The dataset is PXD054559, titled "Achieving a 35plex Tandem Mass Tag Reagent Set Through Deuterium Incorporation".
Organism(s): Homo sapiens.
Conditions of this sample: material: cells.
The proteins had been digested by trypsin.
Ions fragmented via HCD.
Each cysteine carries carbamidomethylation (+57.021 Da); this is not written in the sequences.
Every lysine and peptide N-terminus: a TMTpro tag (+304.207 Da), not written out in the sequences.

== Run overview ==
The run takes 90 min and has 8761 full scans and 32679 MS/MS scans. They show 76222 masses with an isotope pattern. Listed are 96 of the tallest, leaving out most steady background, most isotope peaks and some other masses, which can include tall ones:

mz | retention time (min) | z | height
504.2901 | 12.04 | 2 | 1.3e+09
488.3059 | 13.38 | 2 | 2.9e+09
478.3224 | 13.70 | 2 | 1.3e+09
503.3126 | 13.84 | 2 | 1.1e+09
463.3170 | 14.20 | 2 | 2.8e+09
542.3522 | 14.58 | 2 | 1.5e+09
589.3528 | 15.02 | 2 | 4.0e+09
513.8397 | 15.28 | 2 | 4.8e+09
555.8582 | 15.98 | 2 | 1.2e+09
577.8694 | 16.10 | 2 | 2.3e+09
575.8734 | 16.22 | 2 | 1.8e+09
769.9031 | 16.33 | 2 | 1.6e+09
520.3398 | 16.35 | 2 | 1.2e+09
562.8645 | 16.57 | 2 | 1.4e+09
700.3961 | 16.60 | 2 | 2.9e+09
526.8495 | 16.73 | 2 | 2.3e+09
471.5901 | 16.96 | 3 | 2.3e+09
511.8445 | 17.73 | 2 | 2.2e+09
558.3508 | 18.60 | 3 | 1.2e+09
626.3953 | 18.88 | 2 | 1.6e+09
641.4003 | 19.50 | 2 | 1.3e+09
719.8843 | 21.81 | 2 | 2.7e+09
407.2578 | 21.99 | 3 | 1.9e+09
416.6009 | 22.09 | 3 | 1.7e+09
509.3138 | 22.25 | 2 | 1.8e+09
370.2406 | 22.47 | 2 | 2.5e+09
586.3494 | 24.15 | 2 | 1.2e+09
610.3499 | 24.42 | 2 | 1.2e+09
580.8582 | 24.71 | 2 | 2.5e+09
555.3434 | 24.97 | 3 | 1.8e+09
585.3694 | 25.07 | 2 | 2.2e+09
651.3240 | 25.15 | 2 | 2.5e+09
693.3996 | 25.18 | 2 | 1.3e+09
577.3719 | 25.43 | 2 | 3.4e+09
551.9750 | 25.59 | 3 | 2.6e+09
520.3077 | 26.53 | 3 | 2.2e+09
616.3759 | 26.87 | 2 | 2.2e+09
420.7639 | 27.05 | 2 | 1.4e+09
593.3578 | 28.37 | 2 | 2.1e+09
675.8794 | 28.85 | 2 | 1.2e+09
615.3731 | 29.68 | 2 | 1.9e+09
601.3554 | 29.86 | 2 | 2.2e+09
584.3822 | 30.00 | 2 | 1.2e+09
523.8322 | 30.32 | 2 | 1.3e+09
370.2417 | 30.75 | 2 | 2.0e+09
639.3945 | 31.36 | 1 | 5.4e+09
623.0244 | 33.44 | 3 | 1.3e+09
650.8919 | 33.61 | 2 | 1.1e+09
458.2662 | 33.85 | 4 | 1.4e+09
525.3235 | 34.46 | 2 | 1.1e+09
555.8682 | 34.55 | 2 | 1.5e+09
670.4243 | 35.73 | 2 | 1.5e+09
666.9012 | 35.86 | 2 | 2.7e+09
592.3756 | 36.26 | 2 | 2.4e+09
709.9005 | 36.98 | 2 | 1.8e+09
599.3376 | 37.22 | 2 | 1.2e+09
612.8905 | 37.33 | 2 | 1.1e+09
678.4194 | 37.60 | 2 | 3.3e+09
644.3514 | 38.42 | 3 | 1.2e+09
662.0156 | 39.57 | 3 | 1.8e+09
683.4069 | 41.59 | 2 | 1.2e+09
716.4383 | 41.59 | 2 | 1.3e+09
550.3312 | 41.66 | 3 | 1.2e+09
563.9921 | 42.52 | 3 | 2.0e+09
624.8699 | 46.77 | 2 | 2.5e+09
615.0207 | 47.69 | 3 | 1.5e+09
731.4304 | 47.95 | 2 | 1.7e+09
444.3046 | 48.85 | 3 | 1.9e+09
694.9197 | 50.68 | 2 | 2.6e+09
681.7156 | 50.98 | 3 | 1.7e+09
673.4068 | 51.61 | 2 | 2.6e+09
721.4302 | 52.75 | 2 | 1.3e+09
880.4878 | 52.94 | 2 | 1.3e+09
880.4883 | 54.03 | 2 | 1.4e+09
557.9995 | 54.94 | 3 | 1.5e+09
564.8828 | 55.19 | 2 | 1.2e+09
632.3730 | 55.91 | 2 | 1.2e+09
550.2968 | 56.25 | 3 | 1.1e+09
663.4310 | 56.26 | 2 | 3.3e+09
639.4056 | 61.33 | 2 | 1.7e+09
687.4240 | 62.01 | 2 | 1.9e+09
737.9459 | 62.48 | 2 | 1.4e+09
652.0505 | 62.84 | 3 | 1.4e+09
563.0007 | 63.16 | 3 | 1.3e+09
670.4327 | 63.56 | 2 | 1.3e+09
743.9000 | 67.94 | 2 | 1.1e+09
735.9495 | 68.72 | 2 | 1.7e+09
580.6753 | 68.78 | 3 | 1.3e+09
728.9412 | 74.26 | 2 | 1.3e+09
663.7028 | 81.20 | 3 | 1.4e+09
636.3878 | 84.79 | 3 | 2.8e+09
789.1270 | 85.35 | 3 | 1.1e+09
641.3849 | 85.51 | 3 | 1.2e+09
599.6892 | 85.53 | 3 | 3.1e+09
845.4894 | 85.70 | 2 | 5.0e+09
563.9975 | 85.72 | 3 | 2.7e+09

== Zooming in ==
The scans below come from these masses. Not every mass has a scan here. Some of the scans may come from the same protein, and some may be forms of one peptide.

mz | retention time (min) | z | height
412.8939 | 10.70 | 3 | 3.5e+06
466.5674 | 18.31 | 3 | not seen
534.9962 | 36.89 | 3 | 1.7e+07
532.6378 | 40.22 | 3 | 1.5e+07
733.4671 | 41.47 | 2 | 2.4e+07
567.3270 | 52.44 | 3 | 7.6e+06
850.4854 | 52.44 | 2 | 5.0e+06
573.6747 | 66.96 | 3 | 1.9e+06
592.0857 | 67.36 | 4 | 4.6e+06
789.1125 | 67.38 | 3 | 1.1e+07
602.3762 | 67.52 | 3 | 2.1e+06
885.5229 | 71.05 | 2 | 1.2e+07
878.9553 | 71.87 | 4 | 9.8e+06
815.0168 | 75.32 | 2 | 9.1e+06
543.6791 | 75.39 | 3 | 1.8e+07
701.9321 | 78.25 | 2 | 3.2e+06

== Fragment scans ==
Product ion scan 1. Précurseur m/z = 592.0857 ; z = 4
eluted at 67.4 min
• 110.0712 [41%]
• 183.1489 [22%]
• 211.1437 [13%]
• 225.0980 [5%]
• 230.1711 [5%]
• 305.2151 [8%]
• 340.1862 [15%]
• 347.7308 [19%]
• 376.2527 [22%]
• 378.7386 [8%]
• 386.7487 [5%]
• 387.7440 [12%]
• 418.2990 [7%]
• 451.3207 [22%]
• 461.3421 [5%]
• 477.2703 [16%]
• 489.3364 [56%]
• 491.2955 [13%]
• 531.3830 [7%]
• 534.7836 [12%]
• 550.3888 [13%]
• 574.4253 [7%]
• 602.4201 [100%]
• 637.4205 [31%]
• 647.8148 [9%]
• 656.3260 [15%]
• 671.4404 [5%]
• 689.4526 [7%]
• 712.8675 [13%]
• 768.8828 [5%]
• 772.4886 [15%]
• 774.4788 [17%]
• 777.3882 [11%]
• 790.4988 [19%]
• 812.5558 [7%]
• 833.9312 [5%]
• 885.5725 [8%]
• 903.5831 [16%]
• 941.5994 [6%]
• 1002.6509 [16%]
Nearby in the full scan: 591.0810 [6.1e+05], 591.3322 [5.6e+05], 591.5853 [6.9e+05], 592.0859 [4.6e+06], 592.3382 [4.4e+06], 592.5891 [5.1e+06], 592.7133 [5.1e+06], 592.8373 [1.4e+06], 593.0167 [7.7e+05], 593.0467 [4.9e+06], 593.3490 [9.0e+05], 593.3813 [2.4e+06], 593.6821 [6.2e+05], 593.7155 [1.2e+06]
Top hit: ALLPLELQDDGSDSRK - confident
Identified fragments:
* 183.1489 = int(LP-CO)
* 211.1437 = int(LP)
* 305.2151 = tag ion
* 340.1862 = int(PLE)
* 347.7308 = y3++
* 376.2527 = b1
* 451.3207 = y1
* 461.3421 = a2
* 477.2703 = y6++
* 489.3364 = b2
* 534.7836 = y7++
* 574.4253 = a3
* 602.4201 = b3
* 647.8148 = y9-NH3++
* 656.3260 = y9++
* 712.8675 = y10++
* 768.8828 = y11-NH3++
* 777.3882 = y11++
* 812.5558 = b5
* 833.9312 = y12++
* 941.5994 = b6

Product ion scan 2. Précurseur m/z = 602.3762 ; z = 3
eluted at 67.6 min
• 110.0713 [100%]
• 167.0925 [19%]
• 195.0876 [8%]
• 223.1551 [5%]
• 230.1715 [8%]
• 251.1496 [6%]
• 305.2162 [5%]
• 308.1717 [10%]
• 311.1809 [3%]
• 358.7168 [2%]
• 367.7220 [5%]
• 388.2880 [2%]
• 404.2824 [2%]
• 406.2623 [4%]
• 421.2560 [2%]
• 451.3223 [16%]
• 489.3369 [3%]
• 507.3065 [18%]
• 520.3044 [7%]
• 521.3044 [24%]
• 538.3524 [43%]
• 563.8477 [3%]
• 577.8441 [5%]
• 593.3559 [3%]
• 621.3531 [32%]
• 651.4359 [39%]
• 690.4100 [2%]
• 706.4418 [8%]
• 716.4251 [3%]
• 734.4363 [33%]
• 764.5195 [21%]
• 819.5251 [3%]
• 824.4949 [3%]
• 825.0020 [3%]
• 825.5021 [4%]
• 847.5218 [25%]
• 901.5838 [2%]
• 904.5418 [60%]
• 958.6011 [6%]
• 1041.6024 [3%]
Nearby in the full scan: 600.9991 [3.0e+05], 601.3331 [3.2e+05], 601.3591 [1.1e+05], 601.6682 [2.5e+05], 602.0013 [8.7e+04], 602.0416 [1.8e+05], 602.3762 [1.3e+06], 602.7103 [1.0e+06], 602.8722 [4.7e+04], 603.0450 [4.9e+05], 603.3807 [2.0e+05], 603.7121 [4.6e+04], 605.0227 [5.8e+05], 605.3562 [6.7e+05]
Top hit: TNTLLGHLISK - confident
Identified fragments:
* 110.0713 = imm(H)
* 167.0925 = int(GH-CO)
* 195.0876 = int(GH)
* 223.1551 = int(HL-CO)
* 251.1496 = int(HL)
* 305.2162 = tag ion
* 308.1717 = int(LGH)
* 406.2623 = b1
* 421.2560 = int(LLGH)
* 451.3223 = y1
* 520.3044 = b2
* 521.3044 = b7++
* 538.3524 = y2
* 577.8441 = b8++
* 593.3559 = a3
* 621.3531 = b3
* 651.4359 = y3
* 706.4418 = a4
* 716.4251 = b4-H2O
* 734.4363 = b4
* 764.5195 = y4
* 819.5251 = a5
* 847.5218 = b5
* 901.5838 = y5
* 904.5418 = b6
* 958.6011 = y6
* 1041.6024 = b7

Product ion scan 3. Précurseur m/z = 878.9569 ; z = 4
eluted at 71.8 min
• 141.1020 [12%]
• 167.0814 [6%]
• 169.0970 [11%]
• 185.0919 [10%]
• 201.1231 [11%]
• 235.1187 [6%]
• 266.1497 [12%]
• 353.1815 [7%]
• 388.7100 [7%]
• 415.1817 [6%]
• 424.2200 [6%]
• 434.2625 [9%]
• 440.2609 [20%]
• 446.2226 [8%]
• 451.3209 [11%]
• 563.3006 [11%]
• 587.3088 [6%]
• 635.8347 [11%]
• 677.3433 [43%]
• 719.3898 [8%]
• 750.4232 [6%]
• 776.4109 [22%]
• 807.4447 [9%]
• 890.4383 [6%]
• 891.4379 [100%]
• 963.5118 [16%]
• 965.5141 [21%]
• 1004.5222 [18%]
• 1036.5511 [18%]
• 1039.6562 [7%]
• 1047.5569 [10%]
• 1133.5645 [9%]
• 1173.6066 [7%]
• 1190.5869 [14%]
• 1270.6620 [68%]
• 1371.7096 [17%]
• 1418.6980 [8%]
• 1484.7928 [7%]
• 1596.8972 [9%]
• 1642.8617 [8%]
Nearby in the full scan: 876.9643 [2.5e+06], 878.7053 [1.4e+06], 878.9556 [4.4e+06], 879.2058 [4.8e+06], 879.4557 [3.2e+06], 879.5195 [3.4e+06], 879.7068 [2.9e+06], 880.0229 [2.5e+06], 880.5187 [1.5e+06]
Top hit: EENVDIEGLDPAPSVSALTPHAGTGPVNPPAR isolated at M+1 - confident
Identified fragments:
* 141.1020 = int(PA-CO)
* 167.0814 = int(PS-H2O)
* 169.0970 = int(PA)
* 185.0919 = int(PS)
* 235.1187 = int(PH)
* 266.1497 = int(PAP)
* 353.1815 = int(PAPS)
* 415.1817 = int(DIEG)
* 440.2609 = y4
* 563.3006 = b2
* 587.3088 = y12++
* 635.8347 = y13++
* 677.3433 = b3
* 750.4232 = y7
* 776.4109 = b4
* 807.4447 = y8
* 891.4379 = b5
* 963.5118 = y20++
* 965.5141 = y10
* 1004.5222 = b6
* 1036.5511 = y11
* 1047.5569 = y22++
* 1133.5645 = b7
* 1173.6066 = y12
* 1190.5869 = b8
* 1270.6620 = y13
* 1371.7096 = y14
* 1418.6980 = b10
* 1484.7928 = y15
* 1642.8617 = y17

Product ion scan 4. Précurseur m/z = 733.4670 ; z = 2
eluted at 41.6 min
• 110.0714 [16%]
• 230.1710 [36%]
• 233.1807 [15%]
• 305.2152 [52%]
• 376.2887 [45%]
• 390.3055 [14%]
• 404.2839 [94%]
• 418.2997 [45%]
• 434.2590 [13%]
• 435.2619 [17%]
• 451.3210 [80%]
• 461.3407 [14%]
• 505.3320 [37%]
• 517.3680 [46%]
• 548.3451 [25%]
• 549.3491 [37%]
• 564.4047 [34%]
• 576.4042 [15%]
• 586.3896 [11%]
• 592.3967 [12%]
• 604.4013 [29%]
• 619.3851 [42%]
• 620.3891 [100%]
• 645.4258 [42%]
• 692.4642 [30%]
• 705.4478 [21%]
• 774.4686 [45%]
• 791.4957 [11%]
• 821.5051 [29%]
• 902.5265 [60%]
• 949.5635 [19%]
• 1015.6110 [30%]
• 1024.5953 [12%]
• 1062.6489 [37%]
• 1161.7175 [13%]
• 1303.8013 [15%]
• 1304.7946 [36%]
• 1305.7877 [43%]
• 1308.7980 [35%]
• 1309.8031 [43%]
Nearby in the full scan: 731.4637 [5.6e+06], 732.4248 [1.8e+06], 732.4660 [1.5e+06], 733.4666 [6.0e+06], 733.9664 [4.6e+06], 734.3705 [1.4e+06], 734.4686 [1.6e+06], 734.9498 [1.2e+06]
Top hit: VLQEQLK - tentative; else VLQEQIK - tentative
I/L variants: identical fragment masses.
Identified fragments (best match):
* 305.2152 = tag ion
* 376.2887 = a1
* 404.2839 = b1
* 451.3210 = y1
* 517.3680 = b2
* 564.4047 = y2
* 645.4258 = b3
* 692.4642 = y3
* 774.4686 = b4
* 821.5051 = y4
* 902.5265 = b5
* 949.5635 = y5
* 1015.6110 = b6
* 1062.6489 = y6

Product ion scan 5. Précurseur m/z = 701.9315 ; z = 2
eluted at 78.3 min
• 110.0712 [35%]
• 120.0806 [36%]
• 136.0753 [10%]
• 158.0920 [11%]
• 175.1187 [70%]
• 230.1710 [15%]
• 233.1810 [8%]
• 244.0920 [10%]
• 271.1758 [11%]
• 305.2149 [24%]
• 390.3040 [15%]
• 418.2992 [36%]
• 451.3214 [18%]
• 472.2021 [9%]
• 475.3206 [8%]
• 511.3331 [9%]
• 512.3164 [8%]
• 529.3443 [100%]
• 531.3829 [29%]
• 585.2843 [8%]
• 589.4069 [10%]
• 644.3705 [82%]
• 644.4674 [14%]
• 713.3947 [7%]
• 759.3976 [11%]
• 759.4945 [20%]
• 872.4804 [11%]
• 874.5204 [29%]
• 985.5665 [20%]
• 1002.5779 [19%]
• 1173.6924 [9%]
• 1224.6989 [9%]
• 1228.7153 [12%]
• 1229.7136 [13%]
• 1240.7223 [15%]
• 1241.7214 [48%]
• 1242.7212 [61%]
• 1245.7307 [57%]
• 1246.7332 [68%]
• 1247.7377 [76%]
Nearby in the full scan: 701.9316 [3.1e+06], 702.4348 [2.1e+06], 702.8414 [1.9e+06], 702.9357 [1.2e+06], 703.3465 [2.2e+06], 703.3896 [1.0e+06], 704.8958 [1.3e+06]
Top hit: LLIDDQLLR - confident
Identified fragments:
* 158.0920 = y1-NH3
* 175.1187 = y1
* 244.0920 = int(DQ)
* 271.1758 = y2-NH3
* 305.2149 = tag ion
* 390.3040 = a1
* 418.2992 = b1
* 472.2021 = int(IDDQ)
* 511.3331 = y4-H2O
* 512.3164 = y4-NH3
* 529.3443 = y4
* 531.3829 = b2
* 644.3705 = y5
* 644.4674 = b3
* 759.3976 = y6
* 759.4945 = b4
* 872.4804 = y7
* 874.5204 = b5
* 985.5665 = y8
* 1002.5779 = b6

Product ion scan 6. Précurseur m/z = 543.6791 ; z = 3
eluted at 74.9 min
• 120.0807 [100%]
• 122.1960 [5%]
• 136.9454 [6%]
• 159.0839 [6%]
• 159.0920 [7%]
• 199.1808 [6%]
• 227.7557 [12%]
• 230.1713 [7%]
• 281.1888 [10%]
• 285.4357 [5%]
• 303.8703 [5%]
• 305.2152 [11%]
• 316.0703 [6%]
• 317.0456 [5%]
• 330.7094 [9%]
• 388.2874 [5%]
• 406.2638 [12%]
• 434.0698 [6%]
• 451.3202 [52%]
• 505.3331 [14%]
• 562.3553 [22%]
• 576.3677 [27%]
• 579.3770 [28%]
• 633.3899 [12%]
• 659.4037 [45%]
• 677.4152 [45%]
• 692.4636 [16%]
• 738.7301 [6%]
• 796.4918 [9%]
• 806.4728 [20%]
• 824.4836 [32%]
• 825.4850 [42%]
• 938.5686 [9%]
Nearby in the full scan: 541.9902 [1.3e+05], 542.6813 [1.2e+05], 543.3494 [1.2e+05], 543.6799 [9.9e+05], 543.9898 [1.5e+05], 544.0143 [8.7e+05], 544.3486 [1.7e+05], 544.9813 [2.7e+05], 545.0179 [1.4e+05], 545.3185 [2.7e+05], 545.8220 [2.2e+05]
Top hit: TVATFILQK - confident
Identified fragments:
* 120.0807 = imm(F)
* 305.2152 = tag ion
* 406.2638 = b1
* 451.3202 = y1
* 505.3331 = b2
* 562.3553 = y2-NH3
* 576.3677 = b3
* 579.3770 = y2
* 659.4037 = b4-H2O
* 677.4152 = b4
* 692.4636 = y3
* 796.4918 = a5
* 806.4728 = b5-H2O
* 824.4836 = b5

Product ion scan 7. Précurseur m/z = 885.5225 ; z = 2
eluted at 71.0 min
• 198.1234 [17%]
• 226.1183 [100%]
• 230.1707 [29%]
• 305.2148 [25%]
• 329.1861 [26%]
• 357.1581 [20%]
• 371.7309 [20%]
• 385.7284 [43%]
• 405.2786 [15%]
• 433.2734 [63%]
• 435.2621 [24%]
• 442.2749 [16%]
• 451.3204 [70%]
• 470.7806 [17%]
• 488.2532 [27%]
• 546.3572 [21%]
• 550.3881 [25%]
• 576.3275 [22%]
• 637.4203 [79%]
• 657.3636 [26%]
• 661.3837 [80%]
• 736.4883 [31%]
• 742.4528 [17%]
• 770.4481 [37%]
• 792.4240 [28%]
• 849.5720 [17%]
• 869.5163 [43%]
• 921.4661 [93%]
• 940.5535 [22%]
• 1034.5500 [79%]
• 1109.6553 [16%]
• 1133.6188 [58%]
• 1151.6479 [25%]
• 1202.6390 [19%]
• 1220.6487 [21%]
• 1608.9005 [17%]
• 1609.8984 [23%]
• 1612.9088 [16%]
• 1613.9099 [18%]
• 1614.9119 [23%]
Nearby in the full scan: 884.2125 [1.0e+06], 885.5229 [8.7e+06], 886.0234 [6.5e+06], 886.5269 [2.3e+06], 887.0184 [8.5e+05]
Top hit: QLDMELVSVK - confident
Identified fragments:
* 305.2148 = tag ion
* 405.2786 = a1
* 433.2734 = b1
* 451.3204 = y1
* 546.3572 = b2
* 550.3881 = y2
* 637.4203 = y3
* 661.3837 = b3
* 736.4883 = y4
* 792.4240 = b4
* 849.5720 = y5
* 921.4661 = b5
* 1034.5500 = b6
* 1109.6553 = y7
* 1133.6188 = b7
* 1202.6390 = b8-H2O
* 1220.6487 = b8

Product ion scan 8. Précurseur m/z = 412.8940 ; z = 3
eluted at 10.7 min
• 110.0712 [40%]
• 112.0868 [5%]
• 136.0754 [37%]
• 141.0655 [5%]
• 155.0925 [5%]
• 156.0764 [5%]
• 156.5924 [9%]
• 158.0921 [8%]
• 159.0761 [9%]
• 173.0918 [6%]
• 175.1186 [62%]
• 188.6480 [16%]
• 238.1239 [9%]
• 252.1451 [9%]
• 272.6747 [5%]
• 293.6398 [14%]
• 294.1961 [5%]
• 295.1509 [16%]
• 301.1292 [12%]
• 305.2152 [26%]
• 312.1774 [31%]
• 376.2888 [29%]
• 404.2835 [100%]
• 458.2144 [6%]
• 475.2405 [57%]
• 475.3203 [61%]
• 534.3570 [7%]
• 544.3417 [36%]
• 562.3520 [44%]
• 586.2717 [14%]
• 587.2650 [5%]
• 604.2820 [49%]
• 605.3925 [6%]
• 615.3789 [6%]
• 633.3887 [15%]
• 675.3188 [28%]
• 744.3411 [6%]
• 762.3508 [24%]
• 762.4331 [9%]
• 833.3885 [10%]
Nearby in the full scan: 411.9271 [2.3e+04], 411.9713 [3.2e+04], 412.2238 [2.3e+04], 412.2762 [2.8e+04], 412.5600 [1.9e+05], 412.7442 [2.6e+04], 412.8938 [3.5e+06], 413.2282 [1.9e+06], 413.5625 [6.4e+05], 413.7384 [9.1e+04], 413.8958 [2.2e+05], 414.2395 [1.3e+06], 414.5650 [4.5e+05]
Top hit: VASAEYHR - confident
Identified fragments:
* 110.0712 = imm(H)
* 112.0868 = imm(R-NH3)
* 136.0754 = imm(Y)
* 141.0655 = int(AS-H2O)
* 156.5924 = y2++
* 158.0921 = y1-NH3
* 159.0761 = int(AS)
* 175.1186 = y1
* 238.1239 = y3++
* 293.6398 = y4-H2O++
* 295.1509 = y2-NH3
* 301.1292 = int(YH)
* 305.2152 = tag ion
* 312.1774 = y2
* 376.2888 = a1
* 404.2835 = b1
* 458.2144 = y3-NH3
* 475.2405 = y3
* 475.3203 = b2
* 534.3570 = a3
* 544.3417 = b3-H2O
* 562.3520 = b3
* 586.2717 = y4-H2O
* 604.2820 = y4
* 605.3925 = a4
* 615.3789 = b4-H2O
* 633.3887 = b4
* 675.3188 = y5
* 744.3411 = y6-H2O
* 762.3508 = y6
* 762.4331 = b5
* 833.3885 = y7

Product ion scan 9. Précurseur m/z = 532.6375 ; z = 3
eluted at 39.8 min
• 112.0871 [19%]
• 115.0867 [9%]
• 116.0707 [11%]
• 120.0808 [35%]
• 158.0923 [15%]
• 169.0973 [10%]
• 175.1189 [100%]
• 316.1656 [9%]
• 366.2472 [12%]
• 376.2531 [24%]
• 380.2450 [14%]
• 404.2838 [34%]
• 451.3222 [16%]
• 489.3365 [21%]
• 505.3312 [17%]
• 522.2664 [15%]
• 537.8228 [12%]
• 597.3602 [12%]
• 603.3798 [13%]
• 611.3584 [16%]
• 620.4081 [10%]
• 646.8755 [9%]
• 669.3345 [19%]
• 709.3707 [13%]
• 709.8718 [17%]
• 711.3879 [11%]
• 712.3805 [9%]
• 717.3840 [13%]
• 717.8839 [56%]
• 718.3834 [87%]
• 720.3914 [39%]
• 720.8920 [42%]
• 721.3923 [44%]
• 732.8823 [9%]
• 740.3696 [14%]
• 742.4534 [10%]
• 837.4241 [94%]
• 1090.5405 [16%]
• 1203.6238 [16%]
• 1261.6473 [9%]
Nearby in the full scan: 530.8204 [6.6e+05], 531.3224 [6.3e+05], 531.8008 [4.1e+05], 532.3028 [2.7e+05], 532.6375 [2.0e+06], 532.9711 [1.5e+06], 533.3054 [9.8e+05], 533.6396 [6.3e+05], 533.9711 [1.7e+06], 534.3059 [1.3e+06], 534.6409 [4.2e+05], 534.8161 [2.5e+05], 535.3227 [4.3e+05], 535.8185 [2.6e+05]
Top hit: ALNRPAFFAER - confident
Identified fragments:
* 112.0871 = imm(R-NH3)
* 120.0808 = imm(F)
* 158.0923 = y1-NH3
* 169.0973 = int(PA)
* 175.1189 = y1
* 316.1656 = int(PAF)
* 376.2531 = b1
* 380.2450 = b4++
* 489.3365 = b2
* 522.2664 = y4
* 537.8228 = b7++
* 603.3798 = b3
* 611.3584 = b8++
* 646.8755 = b9++
* 669.3345 = y5
* 740.3696 = y6
* 742.4534 = b4-NH3
* 837.4241 = y7
* 1090.5405 = y9-NH3
* 1203.6238 = y10-NH3

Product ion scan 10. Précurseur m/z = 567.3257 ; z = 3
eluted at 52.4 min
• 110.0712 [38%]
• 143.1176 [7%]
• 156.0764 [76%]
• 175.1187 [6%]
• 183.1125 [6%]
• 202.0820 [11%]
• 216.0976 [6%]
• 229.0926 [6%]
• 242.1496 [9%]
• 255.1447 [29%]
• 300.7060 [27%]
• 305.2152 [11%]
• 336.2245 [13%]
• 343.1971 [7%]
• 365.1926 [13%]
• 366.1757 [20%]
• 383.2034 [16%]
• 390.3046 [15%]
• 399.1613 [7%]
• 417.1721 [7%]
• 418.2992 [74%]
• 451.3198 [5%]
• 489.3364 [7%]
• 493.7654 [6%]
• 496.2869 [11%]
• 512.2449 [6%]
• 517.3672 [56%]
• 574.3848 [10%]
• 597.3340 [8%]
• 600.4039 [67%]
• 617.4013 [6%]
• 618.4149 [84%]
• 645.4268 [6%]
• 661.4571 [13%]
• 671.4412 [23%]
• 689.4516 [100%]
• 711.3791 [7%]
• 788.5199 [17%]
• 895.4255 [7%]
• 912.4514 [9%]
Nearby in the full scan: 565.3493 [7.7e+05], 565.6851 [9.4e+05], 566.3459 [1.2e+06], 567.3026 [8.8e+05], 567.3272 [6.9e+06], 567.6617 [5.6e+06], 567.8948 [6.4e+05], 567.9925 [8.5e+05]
Top hit: LVTAVSNNTIQVH - confident
Identified fragments:
* 110.0712 = imm(H)
* 156.0764 = y1
* 202.0820 = int(SN)
* 216.0976 = int(NT)
* 229.0926 = int(NN)
* 242.1496 = int(IQ)
* 255.1447 = y2
* 305.2152 = tag ion
* 343.1971 = int(TIQ)
* 365.1926 = y3-H2O
* 366.1757 = y3-NH3
* 383.2034 = y3
* 390.3046 = a1
* 417.1721 = int(SNNT)
* 418.2992 = b1
* 496.2869 = y4
* 517.3672 = b2
* 597.3340 = y5
* 600.4039 = b3-H2O
* 618.4149 = b3
* 661.4571 = a4
* 671.4412 = b4-H2O
* 689.4516 = b4
* 711.3791 = y6
* 788.5199 = b5
* 895.4255 = y8-NH3
* 912.4514 = y8

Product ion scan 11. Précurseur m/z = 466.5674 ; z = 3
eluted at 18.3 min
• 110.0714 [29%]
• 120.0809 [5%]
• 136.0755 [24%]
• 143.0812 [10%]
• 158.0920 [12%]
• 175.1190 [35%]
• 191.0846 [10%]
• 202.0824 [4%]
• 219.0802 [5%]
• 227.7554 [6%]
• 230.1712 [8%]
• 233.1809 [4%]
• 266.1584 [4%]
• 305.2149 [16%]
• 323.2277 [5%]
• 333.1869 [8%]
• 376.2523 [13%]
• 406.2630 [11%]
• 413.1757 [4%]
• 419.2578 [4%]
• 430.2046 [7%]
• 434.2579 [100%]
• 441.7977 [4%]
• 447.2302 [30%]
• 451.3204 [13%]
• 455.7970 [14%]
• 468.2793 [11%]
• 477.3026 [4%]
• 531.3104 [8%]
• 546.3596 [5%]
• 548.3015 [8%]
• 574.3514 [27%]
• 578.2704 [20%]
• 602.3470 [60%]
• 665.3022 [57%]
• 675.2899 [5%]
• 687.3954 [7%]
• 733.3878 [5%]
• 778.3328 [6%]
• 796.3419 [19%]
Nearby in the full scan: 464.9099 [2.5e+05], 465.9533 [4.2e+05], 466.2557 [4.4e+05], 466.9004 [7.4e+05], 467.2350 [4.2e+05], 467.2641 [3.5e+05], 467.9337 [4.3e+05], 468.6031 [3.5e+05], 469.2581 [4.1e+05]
Top hit: EPAMSMNSAR - confident
Identified fragments:
* 158.0920 = y1-NH3
* 175.1190 = y1
* 191.0846 = int(MS-CO)
* 202.0824 = int(NS)
* 219.0802 = int(MS)
* 305.2149 = tag ion
* 333.1869 = y3
* 406.2630 = a1
* 430.2046 = y4-NH3
* 434.2579 = b1
* 447.2302 = y4
* 531.3104 = b2
* 574.3514 = a3
* 578.2704 = y5
* 602.3470 = b3
* 665.3022 = y6
* 733.3878 = b4
* 778.3328 = y7-H2O
* 796.3419 = y7

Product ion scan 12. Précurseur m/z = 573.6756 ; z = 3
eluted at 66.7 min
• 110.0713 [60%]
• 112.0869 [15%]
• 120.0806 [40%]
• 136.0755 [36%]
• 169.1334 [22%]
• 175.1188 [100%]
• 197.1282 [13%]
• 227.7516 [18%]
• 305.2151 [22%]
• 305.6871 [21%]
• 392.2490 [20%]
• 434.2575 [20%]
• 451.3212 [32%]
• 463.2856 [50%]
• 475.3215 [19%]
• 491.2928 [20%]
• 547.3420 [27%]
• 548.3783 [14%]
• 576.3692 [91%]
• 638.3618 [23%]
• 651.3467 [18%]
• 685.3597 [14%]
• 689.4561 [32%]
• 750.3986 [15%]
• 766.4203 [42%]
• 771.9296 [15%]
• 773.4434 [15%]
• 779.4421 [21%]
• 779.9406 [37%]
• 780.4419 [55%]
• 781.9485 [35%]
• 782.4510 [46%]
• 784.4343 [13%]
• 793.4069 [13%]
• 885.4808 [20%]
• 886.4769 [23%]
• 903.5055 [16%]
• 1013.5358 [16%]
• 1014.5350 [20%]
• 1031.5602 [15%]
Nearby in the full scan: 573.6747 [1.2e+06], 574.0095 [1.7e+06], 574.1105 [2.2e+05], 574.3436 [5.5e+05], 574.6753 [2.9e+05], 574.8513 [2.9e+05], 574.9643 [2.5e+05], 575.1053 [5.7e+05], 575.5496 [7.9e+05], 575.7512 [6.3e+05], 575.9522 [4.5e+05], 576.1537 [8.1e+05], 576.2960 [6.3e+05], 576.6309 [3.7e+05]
Top hit: SALLQTVEELRR - fairly confident
Identified fragments:
* 112.0869 = imm(R-NH3)
* 175.1188 = y1
* 305.2151 = tag ion
* 392.2490 = b1
* 463.2856 = b2
* 548.3783 = a3
* 576.3692 = b3
* 685.3597 = y5-NH3
* 689.4561 = b4
* 784.4343 = y6-NH3
* 885.4808 = y7-NH3
* 1013.5358 = y8-NH3
* 1014.5350 = y8-NH3 isotope

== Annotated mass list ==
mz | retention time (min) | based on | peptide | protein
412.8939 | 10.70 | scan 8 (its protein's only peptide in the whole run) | VASAEYHR | MORF4L2 (rests on one peptide)
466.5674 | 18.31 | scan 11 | EPAMSMNSAR | WDHD1
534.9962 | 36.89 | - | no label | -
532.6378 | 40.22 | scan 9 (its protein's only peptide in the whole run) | ALNRPAFFAER | ANXA7 (rests on one peptide)
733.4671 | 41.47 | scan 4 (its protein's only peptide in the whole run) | VLQEQLK (I or L uncertain) | FSAF1 (or a close relative) (rests on one peptide)
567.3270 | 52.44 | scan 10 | LVTAVSNNTIQVH | WDHD1
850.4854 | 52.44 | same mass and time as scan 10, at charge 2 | LVTAVSNNTIQVH | WDHD1
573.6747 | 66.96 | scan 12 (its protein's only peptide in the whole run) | SALLQTVEELRR | TBC1D1 (rests on one peptide)
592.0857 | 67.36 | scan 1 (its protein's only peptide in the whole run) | ALLPLELQDDGSDSRK | VPS72 (rests on one peptide)
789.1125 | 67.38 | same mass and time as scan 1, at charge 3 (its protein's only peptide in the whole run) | ALLPLELQDDGSDSRK | VPS72 (rests on one peptide)
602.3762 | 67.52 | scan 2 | TNTLLGHLISK | LAMA3
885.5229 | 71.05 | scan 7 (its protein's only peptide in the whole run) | QLDMELVSVK | RCOR1 (rests on one peptide)
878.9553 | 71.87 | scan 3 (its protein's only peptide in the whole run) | EENVDIEGLDPAPSVSALTPHAGTGPVNPPAR isolated at M+1 | VPS72 (rests on one peptide)
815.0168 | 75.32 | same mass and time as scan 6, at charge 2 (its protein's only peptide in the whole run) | TVATFILQK | CNOT9 (rests on one peptide)
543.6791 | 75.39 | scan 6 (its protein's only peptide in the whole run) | TVATFILQK | CNOT9 (rests on one peptide)
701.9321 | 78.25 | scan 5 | LLIDDQLLR | LAMA3

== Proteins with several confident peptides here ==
- Scans 1 and 3: 2 peptides of Vacuolar protein sorting-associated protein 72 homolog (VPS72, Q15906). These scans cover residues 116-131 and 229-260 of its 364 residues.
- Scans 2 and 5: 2 peptides of Laminin subunit alpha-3 (LAMA3, Q16787). These scans cover residues 265-275 and 2862-2870 of its 3333 residues.
- Scans 10 and 11: 2 peptides of WD repeat and HMG-box DNA-binding protein 1 (WDHD1, O75717). These scans cover residues 67-79 and 922-931 of its 1129 residues.